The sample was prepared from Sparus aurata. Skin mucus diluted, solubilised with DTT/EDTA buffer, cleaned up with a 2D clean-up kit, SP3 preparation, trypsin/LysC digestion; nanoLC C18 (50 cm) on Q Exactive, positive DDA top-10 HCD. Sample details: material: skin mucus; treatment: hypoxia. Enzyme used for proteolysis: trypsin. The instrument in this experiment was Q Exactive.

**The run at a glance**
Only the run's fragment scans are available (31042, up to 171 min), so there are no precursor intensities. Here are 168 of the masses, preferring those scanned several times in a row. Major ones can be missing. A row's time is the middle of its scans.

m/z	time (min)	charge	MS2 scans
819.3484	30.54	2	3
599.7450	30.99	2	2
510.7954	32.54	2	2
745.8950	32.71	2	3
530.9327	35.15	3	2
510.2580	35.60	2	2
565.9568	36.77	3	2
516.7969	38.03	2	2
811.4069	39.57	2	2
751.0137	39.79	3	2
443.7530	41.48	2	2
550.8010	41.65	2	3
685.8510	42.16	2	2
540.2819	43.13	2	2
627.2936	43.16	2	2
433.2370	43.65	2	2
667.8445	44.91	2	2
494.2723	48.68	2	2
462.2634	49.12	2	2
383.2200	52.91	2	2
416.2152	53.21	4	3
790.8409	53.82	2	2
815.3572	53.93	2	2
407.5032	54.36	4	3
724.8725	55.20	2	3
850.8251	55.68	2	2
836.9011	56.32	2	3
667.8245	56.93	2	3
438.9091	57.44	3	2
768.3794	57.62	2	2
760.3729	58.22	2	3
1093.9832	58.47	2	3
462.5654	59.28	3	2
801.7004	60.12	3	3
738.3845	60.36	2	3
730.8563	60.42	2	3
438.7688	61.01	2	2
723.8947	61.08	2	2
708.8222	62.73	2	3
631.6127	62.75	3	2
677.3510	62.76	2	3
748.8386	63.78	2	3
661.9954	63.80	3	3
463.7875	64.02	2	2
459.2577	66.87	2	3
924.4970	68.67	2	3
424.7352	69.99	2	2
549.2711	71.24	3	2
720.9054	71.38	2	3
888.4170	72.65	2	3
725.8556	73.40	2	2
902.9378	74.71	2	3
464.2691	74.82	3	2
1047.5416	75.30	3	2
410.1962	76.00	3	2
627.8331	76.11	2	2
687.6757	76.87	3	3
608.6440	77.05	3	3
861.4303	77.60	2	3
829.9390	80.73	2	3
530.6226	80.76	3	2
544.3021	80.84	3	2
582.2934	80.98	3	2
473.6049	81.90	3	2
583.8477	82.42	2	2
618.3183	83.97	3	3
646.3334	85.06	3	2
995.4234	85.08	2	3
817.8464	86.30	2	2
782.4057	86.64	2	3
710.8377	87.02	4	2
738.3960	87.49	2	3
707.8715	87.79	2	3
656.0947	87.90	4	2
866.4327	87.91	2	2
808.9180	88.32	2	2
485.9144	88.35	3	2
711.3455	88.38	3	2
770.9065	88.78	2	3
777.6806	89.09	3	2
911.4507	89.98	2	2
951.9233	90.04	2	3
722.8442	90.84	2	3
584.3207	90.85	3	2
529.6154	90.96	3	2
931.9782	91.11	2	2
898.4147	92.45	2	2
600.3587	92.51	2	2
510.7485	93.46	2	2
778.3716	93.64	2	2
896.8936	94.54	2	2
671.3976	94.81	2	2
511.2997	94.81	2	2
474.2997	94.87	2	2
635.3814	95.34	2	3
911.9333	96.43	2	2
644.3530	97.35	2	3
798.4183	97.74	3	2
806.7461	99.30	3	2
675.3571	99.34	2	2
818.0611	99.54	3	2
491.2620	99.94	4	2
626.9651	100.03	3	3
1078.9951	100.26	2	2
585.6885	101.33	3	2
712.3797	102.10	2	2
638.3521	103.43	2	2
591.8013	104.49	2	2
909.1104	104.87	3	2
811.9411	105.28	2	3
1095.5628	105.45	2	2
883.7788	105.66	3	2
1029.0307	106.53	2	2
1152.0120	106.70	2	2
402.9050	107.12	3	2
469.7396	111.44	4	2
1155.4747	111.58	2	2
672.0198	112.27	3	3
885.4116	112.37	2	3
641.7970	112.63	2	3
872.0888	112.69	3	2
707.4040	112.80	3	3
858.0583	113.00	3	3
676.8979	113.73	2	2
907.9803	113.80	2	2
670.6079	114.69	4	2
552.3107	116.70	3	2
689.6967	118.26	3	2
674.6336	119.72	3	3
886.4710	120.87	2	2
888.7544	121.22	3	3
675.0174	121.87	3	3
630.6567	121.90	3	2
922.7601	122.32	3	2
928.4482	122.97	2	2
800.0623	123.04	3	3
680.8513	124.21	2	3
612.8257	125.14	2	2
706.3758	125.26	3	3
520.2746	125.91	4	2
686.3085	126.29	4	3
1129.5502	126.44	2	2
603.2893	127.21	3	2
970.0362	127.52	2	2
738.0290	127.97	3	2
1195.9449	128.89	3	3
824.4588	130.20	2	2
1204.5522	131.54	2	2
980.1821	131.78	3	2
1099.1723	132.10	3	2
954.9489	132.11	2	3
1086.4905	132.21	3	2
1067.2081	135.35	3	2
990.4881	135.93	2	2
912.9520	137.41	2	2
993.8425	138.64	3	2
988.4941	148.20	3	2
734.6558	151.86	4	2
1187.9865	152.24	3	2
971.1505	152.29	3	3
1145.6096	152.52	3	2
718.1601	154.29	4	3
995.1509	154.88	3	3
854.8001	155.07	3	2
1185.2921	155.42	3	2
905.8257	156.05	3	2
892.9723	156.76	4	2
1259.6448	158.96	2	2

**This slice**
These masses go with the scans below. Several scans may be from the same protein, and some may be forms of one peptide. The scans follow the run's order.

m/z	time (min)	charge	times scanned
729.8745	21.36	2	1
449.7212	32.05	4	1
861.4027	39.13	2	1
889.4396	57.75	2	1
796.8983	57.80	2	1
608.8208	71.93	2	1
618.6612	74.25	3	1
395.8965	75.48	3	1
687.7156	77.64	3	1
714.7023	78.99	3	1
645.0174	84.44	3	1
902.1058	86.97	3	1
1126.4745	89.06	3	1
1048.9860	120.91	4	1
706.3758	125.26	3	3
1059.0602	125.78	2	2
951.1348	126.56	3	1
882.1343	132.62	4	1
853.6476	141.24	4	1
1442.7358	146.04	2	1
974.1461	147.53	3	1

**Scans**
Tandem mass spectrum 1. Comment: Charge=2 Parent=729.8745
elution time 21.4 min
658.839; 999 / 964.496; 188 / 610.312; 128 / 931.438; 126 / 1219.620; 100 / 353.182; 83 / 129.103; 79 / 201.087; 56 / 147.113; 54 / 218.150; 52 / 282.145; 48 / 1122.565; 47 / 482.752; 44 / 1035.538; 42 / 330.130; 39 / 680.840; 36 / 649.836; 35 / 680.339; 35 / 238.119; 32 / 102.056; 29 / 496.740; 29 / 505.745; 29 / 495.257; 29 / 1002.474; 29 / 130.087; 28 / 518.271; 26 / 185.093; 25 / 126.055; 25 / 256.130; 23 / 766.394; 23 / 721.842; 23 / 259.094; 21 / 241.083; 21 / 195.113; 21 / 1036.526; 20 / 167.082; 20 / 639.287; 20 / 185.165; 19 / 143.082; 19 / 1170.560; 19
Likeliest peptide: AAPPSAPTSTTTSAAK (confidence 99%)
What each peak is:
m/z 129.103: y1-H2O
m/z 130.087: y1-NH3
m/z 143.082: b2
m/z 147.113: y1
m/z 167.082: int(PS-H2O)
m/z 185.093: int(PS)
m/z 195.113: int(PP)
m/z 218.150: y2
m/z 238.119: int(PSA-H2O)
m/z 256.130: int(PSA)
m/z 282.145: int(PPS)
m/z 353.182: int(APPS)
m/z 482.752: y10^2+
m/z 495.257: b6
m/z 518.271: y11^2+
m/z 610.312: y13^2+
m/z 649.836: y14-H2O^2+
m/z 658.839: y14^2+
m/z 766.394: y8
m/z 964.496: y10
m/z 1035.538: y11
m/z 1122.565: y12
m/z 1170.560: b13
m/z 1219.620: y13

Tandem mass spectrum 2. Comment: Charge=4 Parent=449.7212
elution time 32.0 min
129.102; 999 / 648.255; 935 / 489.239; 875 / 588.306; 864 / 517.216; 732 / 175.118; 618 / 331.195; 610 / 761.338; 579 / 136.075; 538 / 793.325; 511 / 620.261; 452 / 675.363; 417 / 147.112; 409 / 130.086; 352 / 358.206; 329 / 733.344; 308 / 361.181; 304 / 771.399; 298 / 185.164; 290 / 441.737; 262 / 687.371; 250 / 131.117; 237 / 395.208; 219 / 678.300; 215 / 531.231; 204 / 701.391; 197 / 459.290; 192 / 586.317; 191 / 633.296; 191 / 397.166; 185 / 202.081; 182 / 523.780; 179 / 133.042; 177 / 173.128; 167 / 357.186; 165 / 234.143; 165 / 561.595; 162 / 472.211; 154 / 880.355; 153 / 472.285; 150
Likeliest peptide: LC(cam)DRVFDSQTDKPSK (confidence 90%)
What each peak is:
m/z 129.102: y1-H2O
m/z 130.086: y1-NH3
m/z 133.042: imm. C(cam)
m/z 147.112: y1
m/z 234.143: y2
m/z 331.195: y3
m/z 459.290: y4
m/z 561.595: y14^3+
m/z 675.363: y6
Further peaks fit a co-eluting peptide: RAEC(cam)MLVQADR, charge 3, m/z 450.22; its peaks: y1 175.118, b3 357.186, y3 361.181, y4 489.239, b4 517.216, y5 588.306, b5 648.255, y6 701.391, b6 761.338

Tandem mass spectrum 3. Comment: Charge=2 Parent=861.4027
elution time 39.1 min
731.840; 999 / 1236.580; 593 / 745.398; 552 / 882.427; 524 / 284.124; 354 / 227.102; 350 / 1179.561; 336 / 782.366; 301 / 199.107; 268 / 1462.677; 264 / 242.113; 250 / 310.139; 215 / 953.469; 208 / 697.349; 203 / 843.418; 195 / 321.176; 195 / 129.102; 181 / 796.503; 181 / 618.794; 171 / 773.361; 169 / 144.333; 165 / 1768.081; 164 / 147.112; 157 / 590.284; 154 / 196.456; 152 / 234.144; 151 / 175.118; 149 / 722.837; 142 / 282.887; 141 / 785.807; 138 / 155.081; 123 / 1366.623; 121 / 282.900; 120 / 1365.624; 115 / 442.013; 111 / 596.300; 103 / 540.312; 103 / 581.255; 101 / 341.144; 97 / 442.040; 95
Likeliest peptide: ASTPEGPEAGQTFGASSK (confidence 99%)
What each peak is:
m/z 129.102: y1-H2O
m/z 147.112: y1
m/z 155.081: int(GP)
m/z 199.107: int(TP)
m/z 227.102: int(PE)
m/z 234.144: y2
m/z 242.113: b3-H2O
m/z 284.124: int(PEG)
m/z 321.176: y3
m/z 581.255: int(PEGPEA)
m/z 590.284: y12^2+
m/z 596.300: y6
m/z 618.794: y13^2+
m/z 697.349: y7
m/z 722.837: y15-H2O^2+
m/z 731.840: y15^2+
m/z 773.361: y16-H2O^2+
m/z 782.366: y16^2+
m/z 882.427: y9
m/z 953.469: y10
m/z 1179.561: y12
m/z 1236.580: y13
m/z 1365.624: y14
m/z 1366.623: y14 iso1
m/z 1462.677: y15

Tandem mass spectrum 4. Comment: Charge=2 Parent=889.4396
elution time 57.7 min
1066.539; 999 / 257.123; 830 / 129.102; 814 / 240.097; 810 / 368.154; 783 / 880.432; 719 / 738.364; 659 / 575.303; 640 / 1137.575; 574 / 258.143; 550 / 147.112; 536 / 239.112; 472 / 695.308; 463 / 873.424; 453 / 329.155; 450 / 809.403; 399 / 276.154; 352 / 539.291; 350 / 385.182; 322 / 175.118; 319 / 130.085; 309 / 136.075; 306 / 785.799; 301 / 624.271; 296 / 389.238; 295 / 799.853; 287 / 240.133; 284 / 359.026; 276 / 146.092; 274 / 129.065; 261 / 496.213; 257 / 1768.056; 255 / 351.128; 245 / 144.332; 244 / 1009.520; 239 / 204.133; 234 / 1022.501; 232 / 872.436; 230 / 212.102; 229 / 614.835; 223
Likeliest peptide: QQQTDMETNITVIEK (confidence 90%)
What each peak is:
m/z 129.102: y1-H2O
m/z 130.085: y1-NH3
m/z 147.112: y1
m/z 239.112: b2-H2O
m/z 240.097: b2-NH3
m/z 257.123: b2
m/z 258.143: y2-H2O
m/z 276.154: y2
m/z 368.154: b3-NH3
m/z 385.182: b3
m/z 389.238: y3
m/z 880.432: precursor-H2O^2+

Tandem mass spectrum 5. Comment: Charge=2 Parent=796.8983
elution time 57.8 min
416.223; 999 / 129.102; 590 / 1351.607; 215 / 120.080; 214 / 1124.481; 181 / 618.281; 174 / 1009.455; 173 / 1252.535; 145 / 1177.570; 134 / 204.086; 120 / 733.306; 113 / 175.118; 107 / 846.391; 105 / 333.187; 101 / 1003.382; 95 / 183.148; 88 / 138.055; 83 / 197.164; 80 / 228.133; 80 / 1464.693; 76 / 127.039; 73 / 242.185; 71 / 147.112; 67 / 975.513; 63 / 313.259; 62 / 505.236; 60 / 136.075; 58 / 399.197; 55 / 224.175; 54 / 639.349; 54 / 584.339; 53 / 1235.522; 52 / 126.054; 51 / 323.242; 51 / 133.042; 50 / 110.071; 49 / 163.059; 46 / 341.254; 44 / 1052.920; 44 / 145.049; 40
Likeliest peptide: KIVQDYLDSDPSGR (confidence 99%)
What each peak is:
m/z 136.075: imm. Y
m/z 175.118: y1
m/z 224.175: b2-H2O
m/z 228.133: int(VQ)
m/z 242.185: b2
m/z 313.259: a3
m/z 323.242: b3-H2O
m/z 341.254: b3
m/z 399.197: y4-NH3
m/z 416.223: y4
m/z 505.236: y9^2+
m/z 584.339: b5
m/z 618.281: y6
m/z 733.306: y7
m/z 846.391: y8
m/z 975.513: b8
m/z 1009.455: y9
m/z 1124.481: y10
m/z 1177.570: b10
m/z 1235.522: y11-NH3
m/z 1252.535: y11
m/z 1351.607: y12
m/z 1464.693: y13

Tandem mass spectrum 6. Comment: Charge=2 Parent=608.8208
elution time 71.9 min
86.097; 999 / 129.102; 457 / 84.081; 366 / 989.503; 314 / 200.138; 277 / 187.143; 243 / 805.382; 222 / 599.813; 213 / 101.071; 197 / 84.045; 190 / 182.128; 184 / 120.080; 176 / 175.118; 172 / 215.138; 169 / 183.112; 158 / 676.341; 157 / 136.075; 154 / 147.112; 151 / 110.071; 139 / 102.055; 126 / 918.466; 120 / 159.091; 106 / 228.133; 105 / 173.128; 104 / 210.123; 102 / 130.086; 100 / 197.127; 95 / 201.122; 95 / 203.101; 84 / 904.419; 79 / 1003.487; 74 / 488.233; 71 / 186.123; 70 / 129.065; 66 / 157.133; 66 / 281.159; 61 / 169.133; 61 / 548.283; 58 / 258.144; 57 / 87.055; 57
Likeliest peptide: QVALEQEMLR (confidence 99%)
What each peak is:
m/z 84.045: imm. E-H2O
m/z 86.097: imm. L/I
m/z 101.071: a1
m/z 102.055: imm. E
m/z 175.118: y1
m/z 200.138: a2
m/z 210.123: b2-H2O
m/z 228.133: b2
m/z 281.159: b3-H2O
m/z 548.283: y4
m/z 599.813: precursor-H2O^2+
m/z 676.341: y5
m/z 805.382: y6
m/z 918.466: y7
m/z 989.503: y8

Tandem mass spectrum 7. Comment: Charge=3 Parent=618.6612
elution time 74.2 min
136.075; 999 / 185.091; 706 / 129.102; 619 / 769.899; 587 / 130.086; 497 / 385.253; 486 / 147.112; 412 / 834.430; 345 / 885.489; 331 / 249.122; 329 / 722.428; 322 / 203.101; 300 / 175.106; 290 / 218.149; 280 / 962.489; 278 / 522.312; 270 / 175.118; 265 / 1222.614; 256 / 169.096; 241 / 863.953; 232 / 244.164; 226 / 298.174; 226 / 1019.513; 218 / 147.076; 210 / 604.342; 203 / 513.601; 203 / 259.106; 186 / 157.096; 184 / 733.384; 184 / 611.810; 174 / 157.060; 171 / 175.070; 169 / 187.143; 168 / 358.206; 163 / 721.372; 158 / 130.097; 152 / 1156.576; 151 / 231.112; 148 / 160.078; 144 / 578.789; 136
Likeliest peptide: TTLPALTHAQMEQTIAK (confidence 90%)
What each peak is:
m/z 129.102: y1-H2O
m/z 130.086: y1-NH3
m/z 147.112: y1
m/z 175.106: a2
m/z 185.091: b2-H2O
m/z 203.101: b2
m/z 218.149: y2
m/z 298.174: b3-H2O
m/z 513.601: y14^3+
m/z 578.789: y10^2+
m/z 721.372: y13^2+
m/z 769.899: y14^2+
m/z 1019.513: y9
m/z 1156.576: y10

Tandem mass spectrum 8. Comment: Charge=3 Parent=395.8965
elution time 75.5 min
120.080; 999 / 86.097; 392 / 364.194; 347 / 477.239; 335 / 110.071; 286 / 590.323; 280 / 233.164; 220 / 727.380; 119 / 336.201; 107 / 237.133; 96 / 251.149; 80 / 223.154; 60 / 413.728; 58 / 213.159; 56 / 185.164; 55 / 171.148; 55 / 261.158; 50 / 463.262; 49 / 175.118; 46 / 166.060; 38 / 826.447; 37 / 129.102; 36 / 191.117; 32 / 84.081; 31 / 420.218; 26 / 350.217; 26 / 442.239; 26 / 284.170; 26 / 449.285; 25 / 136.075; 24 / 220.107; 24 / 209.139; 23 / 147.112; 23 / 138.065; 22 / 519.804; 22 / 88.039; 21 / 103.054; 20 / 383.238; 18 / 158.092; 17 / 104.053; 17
Likeliest peptide: FLVVHLGGTSR (confidence 99%)
What each peak is:
m/z 86.097: imm. L/I
m/z 110.071: imm. H
m/z 120.080: imm. F
m/z 158.092: y1-NH3
m/z 175.118: y1
m/z 185.164: int(LV-CO)
m/z 209.139: int(VH-CO)
m/z 213.159: int(LV)
m/z 223.154: int(HL-CO)
m/z 233.164: a2
m/z 237.133: int(VH)
m/z 251.149: int(HL)
m/z 261.158: b2
m/z 336.201: int(VVH)
m/z 350.217: int(VHL)
m/z 364.194: y7^2+
m/z 413.728: y8^2+
m/z 420.218: y4
m/z 449.285: int(LVVH)
m/z 463.262: y9^2+
m/z 477.239: y5
m/z 519.804: y10^2+
m/z 590.323: y6
m/z 727.380: y7
m/z 826.447: y8

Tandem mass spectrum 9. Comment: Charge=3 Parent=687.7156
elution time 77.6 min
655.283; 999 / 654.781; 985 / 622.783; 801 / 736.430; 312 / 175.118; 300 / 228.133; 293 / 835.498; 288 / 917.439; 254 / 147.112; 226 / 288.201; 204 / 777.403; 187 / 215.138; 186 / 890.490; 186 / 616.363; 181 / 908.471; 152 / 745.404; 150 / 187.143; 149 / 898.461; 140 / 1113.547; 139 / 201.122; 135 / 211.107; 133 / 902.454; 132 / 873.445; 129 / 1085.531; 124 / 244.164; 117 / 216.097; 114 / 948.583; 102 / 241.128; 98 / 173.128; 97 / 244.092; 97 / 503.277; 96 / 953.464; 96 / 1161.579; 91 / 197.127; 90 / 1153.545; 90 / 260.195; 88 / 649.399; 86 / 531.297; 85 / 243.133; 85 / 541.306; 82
Likeliest peptide: KVQGGALEDSQLVSGVAFKK (confidence 90%)
What each peak is:
m/z 147.112: y1
m/z 541.306: b6
m/z 649.399: y6
m/z 736.430: y7
m/z 835.498: y8
m/z 898.461: b9
m/z 908.471: y18-H2O^2+
m/z 948.583: y9
m/z 1113.547: b11
Further peaks fit a co-eluting peptide: VQVERDPEAEYEIENLK, charge 3, m/z 687.68; its peaks: b2 228.133, y2 260.195, y4 503.277, y5 616.363, y6 745.404, b8 953.464, b10 1153.545

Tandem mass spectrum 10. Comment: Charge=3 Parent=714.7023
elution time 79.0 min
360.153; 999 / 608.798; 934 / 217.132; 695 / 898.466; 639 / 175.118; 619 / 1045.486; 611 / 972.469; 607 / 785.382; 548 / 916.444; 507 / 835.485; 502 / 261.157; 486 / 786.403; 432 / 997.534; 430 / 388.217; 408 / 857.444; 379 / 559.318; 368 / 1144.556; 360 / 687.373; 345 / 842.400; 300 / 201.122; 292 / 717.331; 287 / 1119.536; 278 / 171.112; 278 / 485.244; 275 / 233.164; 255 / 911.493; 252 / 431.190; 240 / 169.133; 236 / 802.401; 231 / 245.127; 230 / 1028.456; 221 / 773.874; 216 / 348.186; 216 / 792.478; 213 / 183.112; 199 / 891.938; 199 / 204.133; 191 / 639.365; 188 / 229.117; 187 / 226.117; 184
Against scan 8, this peptide measures about 956.42 Da heavier. Shared peaks include scan 8's b2. Shifted by that mass, divided by the ion's charge: that scan's y7^2+ to 842.400 (y17^2+ here), y8^2+ to 891.938 (y18^2+ here).
Likeliest peptide: FLVVHLGGTSREGGQSEPGSK (confidence 90%)
What each peak is:
m/z 233.164: a2
m/z 261.157: b2
m/z 388.217: y4
m/z 717.331: y15^2+
m/z 773.874: y16^2+
m/z 842.400: y17^2+
m/z 891.938: y18^2+
Further peaks fit a co-eluting peptide: MAKPEEVLVVENDQGEVVR, charge 3, m/z 714.37; its peaks: y1 175.118, y5 559.318, y6 687.373, b7 785.382, y7 802.401, b8 898.466, y8 916.444, b9 997.534, y9 1045.486, y10 1144.556

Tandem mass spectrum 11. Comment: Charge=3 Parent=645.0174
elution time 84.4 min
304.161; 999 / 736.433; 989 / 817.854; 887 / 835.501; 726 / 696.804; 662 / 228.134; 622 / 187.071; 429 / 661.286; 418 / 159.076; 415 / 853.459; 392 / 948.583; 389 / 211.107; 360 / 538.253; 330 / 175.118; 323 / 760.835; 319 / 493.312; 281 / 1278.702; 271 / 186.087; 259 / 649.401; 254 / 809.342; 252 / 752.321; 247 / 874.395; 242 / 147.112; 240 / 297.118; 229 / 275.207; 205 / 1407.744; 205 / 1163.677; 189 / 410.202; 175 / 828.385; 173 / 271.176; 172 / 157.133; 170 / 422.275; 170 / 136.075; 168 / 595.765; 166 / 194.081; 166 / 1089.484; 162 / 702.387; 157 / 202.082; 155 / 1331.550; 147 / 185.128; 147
Compared with scan 9, the neutral mass is about 128.09 Da lighter. The peaks in common include scan 9's y1, y6, y7, y8 and y9.
Likeliest peptide: VQGGALEDSQLVSGVAFKK (confidence 99%)
What each peak is:
m/z 147.112: y1
m/z 186.087: int(GGA)
m/z 211.107: b2-NH3
m/z 228.134: b2
m/z 275.207: y2
m/z 422.275: y3
m/z 493.312: y4
m/z 649.401: y6
m/z 736.433: y7
m/z 835.501: y8
m/z 853.459: y17^2+
m/z 948.583: y9
m/z 1163.677: y11
m/z 1278.702: y12
m/z 1407.744: y13

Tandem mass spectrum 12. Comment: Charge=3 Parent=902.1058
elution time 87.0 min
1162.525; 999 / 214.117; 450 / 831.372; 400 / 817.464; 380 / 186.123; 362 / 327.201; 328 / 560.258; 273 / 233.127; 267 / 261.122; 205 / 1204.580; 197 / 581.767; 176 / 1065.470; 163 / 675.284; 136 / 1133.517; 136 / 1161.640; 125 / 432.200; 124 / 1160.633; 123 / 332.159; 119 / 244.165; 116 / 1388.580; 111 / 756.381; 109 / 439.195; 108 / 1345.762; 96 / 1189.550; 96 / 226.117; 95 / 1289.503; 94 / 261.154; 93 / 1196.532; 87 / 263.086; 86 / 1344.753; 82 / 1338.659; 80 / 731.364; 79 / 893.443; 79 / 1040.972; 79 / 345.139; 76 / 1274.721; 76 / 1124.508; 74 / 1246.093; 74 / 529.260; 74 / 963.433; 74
Likeliest peptide: NVIIWGNHSSTQYPDVHHC(cam)VVNK (confidence 90%)
What each peak is:
m/z 186.123: a2
m/z 214.117: b2
m/z 261.154: y2
m/z 327.201: b3
m/z 756.381: y6
m/z 893.443: y7
m/z 1189.550: y20^2+
m/z 1204.580: y10
m/z 1246.093: y21^2+

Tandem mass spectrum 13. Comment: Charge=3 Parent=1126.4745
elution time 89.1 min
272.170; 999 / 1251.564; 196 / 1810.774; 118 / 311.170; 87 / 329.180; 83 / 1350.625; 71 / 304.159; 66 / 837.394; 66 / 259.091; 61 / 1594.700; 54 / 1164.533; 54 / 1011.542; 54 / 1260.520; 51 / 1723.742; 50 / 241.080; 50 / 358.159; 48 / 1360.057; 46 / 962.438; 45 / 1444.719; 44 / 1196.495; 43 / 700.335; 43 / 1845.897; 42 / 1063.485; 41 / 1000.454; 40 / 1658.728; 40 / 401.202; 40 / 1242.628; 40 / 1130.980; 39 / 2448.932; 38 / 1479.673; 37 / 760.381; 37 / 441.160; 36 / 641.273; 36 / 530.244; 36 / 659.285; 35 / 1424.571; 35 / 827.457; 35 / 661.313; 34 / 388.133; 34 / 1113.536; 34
Likeliest peptide: TAVEEEAEEEDDSGVEATEEDLYHQQGDPR (confidence 90%)
What each peak is:
m/z 241.080: int(EE-H2O)
m/z 259.091: int(EE)
m/z 272.170: y2
m/z 358.159: int(VEE)
m/z 388.133: int(EEE)
m/z 401.202: b4
m/z 530.244: b5
m/z 641.273: b6-H2O
m/z 659.285: b6
m/z 700.335: y6
m/z 837.394: y7
m/z 1000.454: y8
m/z 1113.536: y9
m/z 1130.980: y20^2+
m/z 1360.057: y24^2+
m/z 1424.571: y25^2+
m/z 1658.728: y14

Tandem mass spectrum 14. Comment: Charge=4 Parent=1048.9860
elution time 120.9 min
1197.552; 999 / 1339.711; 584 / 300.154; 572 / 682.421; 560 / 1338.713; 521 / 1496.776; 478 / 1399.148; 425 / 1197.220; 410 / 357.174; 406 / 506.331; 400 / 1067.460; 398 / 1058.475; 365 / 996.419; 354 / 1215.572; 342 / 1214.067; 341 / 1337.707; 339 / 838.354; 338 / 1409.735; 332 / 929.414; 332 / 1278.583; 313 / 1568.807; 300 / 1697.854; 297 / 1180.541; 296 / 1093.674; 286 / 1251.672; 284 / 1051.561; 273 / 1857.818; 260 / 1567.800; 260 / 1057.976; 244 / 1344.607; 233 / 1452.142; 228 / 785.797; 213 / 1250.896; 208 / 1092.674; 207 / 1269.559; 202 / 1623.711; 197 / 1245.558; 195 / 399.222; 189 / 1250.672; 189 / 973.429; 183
Likeliest peptide: IDQSC(cam)PTVC(cam)GHAAPVLDIQWSPHDDNVIASASEDC(cam)TVK (confidence 60%); another sequence or form (confidence 40%)
What each peak is:
m/z 357.174: b3
m/z 838.354: y7
m/z 929.414: y17^2+
m/z 996.419: y9
m/z 1067.460: y10
m/z 1180.541: y11
m/z 1197.220: y33^3+
m/z 1197.552: y33^3+ iso1
m/z 1623.711: y15
m/z 1857.818: y17

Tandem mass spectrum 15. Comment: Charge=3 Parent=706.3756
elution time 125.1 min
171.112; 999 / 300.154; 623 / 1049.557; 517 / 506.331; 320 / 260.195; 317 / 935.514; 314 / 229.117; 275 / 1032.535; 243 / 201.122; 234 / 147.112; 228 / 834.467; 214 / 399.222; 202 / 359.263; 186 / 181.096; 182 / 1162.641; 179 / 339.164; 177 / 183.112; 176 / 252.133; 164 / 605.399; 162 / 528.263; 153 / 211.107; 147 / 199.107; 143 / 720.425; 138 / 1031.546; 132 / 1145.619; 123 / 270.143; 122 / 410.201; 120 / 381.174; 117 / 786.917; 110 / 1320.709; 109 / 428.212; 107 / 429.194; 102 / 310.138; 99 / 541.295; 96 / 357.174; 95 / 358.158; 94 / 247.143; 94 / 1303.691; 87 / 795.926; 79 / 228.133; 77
Likeliest peptide: AVEVEPTASALNTNDVFVLK (confidence 99%)
What each peak is:
m/z 147.112: y1
m/z 171.112: b2
m/z 181.096: int(PT-H2O)
m/z 199.107: int(PT)
m/z 201.122: int(VE-CO)
m/z 211.107: int(VE-H2O)
m/z 228.133: int(LN)
m/z 229.117: int(VE)
m/z 247.143: int(VF)
m/z 252.133: int(PTA-H2O)
m/z 260.195: y2
m/z 270.143: int(PTA)
m/z 300.154: b3
m/z 357.174: int(PTAS)
m/z 358.158: int(EVE)
m/z 359.263: y3
m/z 399.222: b4
m/z 428.212: int(PTASA)
m/z 506.331: y4
m/z 528.263: b5
m/z 541.295: int(PTASAL)
m/z 605.399: y5
m/z 720.425: y6
m/z 786.917: y15-NH3^2+
m/z 834.467: y7
m/z 935.514: y8
m/z 1031.546: y9-H2O
m/z 1032.535: y9-NH3
m/z 1049.557: y9
m/z 1145.619: y10-NH3
m/z 1162.641: y10
m/z 1303.691: y12-NH3
m/z 1320.709: y12

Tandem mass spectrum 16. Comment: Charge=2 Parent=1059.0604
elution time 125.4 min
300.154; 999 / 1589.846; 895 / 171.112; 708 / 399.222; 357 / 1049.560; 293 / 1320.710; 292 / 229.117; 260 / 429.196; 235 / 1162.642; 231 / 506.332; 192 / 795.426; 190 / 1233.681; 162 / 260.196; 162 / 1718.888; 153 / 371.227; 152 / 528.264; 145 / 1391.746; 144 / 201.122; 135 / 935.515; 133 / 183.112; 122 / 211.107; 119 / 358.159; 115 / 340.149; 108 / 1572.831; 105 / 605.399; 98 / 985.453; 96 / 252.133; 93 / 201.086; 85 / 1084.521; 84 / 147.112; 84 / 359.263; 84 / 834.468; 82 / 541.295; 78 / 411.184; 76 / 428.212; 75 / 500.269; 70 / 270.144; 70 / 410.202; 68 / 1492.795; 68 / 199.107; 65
Same neutral mass as scan 15, at another charge and at about the same time. The peaks in common include scan 15's y3, y4, y5, y7, y8, y9, y10 and y12.
Likeliest peptide: AVEVEPTASALNTNDVFVLK (confidence 99%)
What each peak is:
m/z 147.112: y1
m/z 171.112: b2
m/z 199.107: int(PT)
m/z 201.122: int(VE-CO)
m/z 211.107: int(VE-H2O)
m/z 229.117: int(VE)
m/z 252.133: int(PTA-H2O)
m/z 260.196: y2
m/z 270.144: int(PTA)
m/z 300.154: b3
m/z 340.149: int(EVE-H2O)
m/z 358.159: int(EVE)
m/z 359.263: y3
m/z 371.227: a4
m/z 399.222: b4
m/z 428.212: int(PTASA)
m/z 500.269: a5
m/z 506.332: y4
m/z 528.264: b5
m/z 541.295: int(PTASAL)
m/z 605.399: y5
m/z 795.426: y15^2+
m/z 834.468: y7
m/z 935.515: y8
m/z 1049.560: y9
m/z 1162.642: y10
m/z 1233.681: y11
m/z 1320.710: y12
m/z 1391.746: y13
m/z 1492.795: y14
m/z 1572.831: y15-NH3
m/z 1589.846: y15
m/z 1718.888: y16

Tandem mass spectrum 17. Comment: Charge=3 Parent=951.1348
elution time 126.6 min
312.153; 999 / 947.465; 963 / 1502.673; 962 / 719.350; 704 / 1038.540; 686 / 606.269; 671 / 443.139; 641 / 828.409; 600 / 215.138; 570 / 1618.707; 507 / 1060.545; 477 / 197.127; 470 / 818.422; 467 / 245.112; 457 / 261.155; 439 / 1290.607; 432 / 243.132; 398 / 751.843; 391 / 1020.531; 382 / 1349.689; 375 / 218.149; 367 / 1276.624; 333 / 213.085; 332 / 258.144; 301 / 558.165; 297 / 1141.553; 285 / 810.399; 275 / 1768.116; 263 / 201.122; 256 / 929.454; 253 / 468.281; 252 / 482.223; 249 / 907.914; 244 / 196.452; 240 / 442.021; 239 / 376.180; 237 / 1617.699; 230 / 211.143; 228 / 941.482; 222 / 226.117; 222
Likeliest peptide: ELADAAKEPLPVDPDDDIEVLTEDGGK (confidence 90%)
What each peak is:
m/z 197.127: int(PV)
m/z 211.143: int(PL)
m/z 213.085: int(DP)
m/z 215.138: a2
m/z 243.132: b2
m/z 258.144: int(KE)
m/z 261.155: y3
m/z 312.153: int(PVD)
m/z 376.180: y4
m/z 443.139: int(DPDD)
m/z 468.281: int(KEPL)
m/z 482.223: b5-H2O
m/z 606.269: y6
m/z 719.350: y7
m/z 751.843: y14^2+
m/z 810.399: b8-H2O
m/z 818.422: y8
m/z 828.409: b8
m/z 929.454: y9-H2O
m/z 947.465: y9
m/z 1020.531: b10-H2O
m/z 1038.540: b10
m/z 1060.545: y10
m/z 1290.607: y12
m/z 1349.689: b13
m/z 1502.673: y14
m/z 1617.699: y15

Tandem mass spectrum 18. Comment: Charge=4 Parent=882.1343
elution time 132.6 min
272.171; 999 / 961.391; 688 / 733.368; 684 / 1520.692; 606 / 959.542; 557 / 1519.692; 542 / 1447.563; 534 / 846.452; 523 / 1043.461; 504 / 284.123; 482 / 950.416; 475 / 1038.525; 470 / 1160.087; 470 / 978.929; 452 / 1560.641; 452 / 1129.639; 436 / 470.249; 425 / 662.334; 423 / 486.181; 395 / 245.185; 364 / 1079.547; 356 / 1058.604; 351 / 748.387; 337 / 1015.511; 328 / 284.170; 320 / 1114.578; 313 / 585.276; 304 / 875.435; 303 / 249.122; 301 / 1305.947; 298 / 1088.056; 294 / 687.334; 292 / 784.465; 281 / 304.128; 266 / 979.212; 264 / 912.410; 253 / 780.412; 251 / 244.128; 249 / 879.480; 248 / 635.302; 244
Likeliest peptide: MKSEPDASDPFSFEGPEIIDC(cam)EGC(cam)QIDWHK via the M+1 peak (confidence 90%)
What each peak is:
m/z 284.123: int(PDA)
m/z 284.170: y2
m/z 470.249: y3
m/z 486.181: int(PDASD)
m/z 585.276: y4
m/z 950.416: y15^2+
m/z 961.391: b9
m/z 978.929: y16^2+
m/z 1043.461: y8
m/z 1447.563: y11
m/z 1560.641: y12

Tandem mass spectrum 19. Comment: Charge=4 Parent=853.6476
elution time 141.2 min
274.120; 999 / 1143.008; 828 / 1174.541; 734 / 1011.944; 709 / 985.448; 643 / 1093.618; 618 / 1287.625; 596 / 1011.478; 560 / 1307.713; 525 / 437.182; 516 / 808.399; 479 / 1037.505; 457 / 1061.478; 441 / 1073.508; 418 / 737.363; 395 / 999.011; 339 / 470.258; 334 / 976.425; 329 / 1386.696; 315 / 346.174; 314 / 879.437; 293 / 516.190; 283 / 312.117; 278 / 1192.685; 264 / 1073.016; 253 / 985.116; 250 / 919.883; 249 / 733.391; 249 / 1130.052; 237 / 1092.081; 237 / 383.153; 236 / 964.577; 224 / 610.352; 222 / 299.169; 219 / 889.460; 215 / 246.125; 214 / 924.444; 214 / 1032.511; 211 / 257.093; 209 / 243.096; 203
Likeliest peptide: VLMDPSTHGQFFGGDC(cam)YLVLYSYNTGGREK (confidence 60%); another sequence or form (confidence 40%)
What each peak is:
m/z 924.444: y8
m/z 985.116: y26^3+
m/z 985.448: y26^3+ iso1
m/z 1011.478: y9
m/z 1174.541: y10
m/z 1287.625: y11
m/z 1386.696: y12

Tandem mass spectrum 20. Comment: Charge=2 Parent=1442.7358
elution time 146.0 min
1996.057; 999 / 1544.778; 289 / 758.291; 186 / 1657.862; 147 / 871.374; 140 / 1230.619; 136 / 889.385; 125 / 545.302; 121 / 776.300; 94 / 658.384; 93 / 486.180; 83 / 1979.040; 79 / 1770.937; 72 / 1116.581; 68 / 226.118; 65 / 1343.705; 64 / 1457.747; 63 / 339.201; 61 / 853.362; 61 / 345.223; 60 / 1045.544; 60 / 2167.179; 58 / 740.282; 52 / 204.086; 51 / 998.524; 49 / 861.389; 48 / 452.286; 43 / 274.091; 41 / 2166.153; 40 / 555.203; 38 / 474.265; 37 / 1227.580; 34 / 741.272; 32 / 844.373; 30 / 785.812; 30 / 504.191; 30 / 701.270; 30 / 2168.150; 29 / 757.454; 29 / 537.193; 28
Likeliest peptide: EGTDTSQGIPQLISNINAC(cam)QVIAEAVR (confidence 90%)
What each peak is:
m/z 226.118: int(PQ)
m/z 339.201: int(IPQ)
m/z 345.223: y3
m/z 452.286: int(IPQL)
m/z 474.265: y4
m/z 486.180: b5-H2O
m/z 504.191: b5
m/z 545.302: y5
m/z 658.384: y6
m/z 701.270: b7-H2O
m/z 757.454: y7
m/z 758.291: b8-H2O
m/z 776.300: b8
m/z 861.389: a9
m/z 871.374: b9-H2O
m/z 889.385: b9
m/z 998.524: y18^2+
m/z 1045.544: y9
m/z 1116.581: y10
m/z 1227.580: b12
m/z 1230.619: y11
m/z 1343.705: y12
m/z 1457.747: y13
m/z 1544.778: y14
m/z 1657.862: y15
m/z 1770.937: y16
m/z 1979.040: y18-NH3
m/z 1996.057: y18
m/z 2166.153: y20

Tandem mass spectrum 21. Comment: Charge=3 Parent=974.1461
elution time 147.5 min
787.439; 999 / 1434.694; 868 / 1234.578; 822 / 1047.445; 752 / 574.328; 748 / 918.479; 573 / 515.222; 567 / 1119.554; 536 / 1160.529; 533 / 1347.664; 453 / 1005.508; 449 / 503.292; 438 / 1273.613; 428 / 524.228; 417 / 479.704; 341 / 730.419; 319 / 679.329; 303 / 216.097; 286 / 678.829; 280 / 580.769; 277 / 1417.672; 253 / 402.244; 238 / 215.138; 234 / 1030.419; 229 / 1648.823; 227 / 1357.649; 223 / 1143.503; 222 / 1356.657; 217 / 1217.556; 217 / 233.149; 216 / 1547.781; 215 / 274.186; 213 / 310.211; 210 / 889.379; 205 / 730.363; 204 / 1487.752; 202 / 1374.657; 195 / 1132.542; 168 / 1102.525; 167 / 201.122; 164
Likeliest peptide: C(pyrocam)SRDELGASAILTISLDNSM(ox)GGVATQVR (confidence 35%); another sequence or form (confidence 65%)
What each peak is:
m/z 216.097: int(GAS)
m/z 274.186: y2
m/z 402.244: y3
m/z 503.292: y4
m/z 574.328: y5
m/z 730.419: y7
m/z 787.439: y8
m/z 1030.419: b10
m/z 1143.503: b11

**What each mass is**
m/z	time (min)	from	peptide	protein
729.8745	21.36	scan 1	AAPPSAPTSTTTSAAK	CORO1B
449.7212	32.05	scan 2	LC(cam)DRVFDSQTDKPSK	ARPC3
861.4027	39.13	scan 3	ASTPEGPEAGQTFGASSK	Trichohyalin-like (A0A671U6P6)
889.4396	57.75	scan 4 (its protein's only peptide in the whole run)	QQQTDMETNITVIEK	Ig-like domain-containing protein (A0A671TL08) (rests on one peptide)
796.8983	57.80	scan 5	KIVQDYLDSDPSGR	scinla
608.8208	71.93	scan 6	QVALEQEMLR	Trichohyalin-like (A0A671U6P6)
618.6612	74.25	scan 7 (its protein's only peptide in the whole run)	TTLPALTHAQMEQTIAK	TBC1D4 (rests on one peptide)
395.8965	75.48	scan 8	FLVVHLGGTSR	scinla
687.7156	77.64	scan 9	KVQGGALEDSQLVSGVAFKK	CCT7
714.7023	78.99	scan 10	FLVVHLGGTSREGGQSEPGSK	scinla
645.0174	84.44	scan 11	VQGGALEDSQLVSGVAFKK	CCT7
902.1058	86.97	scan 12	NVIIWGNHSSTQYPDVHHC(cam)VVNK	MDH1
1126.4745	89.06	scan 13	TAVEEEAEEEDDSGVEATEEDLYHQQGDPR	LMNB1
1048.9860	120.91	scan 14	IDQSC(cam)PTVC(cam)GHAAPVLDIQWSPHDDNVIASASEDC(cam)TVK (uncertain)	CORO1B, if the peptide is right
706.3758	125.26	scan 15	AVEVEPTASALNTNDVFVLK	scinla
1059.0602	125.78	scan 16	AVEVEPTASALNTNDVFVLK	scinla
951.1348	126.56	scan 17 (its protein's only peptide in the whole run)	ELADAAKEPLPVDPDDDIEVLTEDGGK	ATG16L1 (rests on one peptide)
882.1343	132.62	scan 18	MKSEPDASDPFSFEGPEIIDC(cam)EGC(cam)QIDWHK via the M+1 peak	nap1l4a
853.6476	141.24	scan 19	VLMDPSTHGQFFGGDC(cam)YLVLYSYNTGGREK (uncertain)	scinla, if the peptide is right
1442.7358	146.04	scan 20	EGTDTSQGIPQLISNINAC(cam)QVIAEAVR	CCT7
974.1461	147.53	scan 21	C(pyrocam)SRDELGASAILTISLDNSM(ox)GGVATQVR (only a guess)	scinla, if the peptide is right

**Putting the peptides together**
- Scans 3 and 6: 2 peptides of Trichohyalin-like (LOC115581325, A0A671U6P6). These scans cover residues 486-503 and 991-1000 of its 1775 residues.
- Scans 5, 8, 10, 15 and 16: 4 peptides of Scinderin like a (scinla, A0A671V110). These scans cover residues 485-505, 520-539 and 666-679 of its 721 residues. Scans 19 and 21 may belong here too.
- Scans 9, 11 and 20: 3 peptides of T-complex protein 1 subunit eta (CCT7, A0A671TU70). These scans cover residues 31-57 and 219-238 of its 574 residues.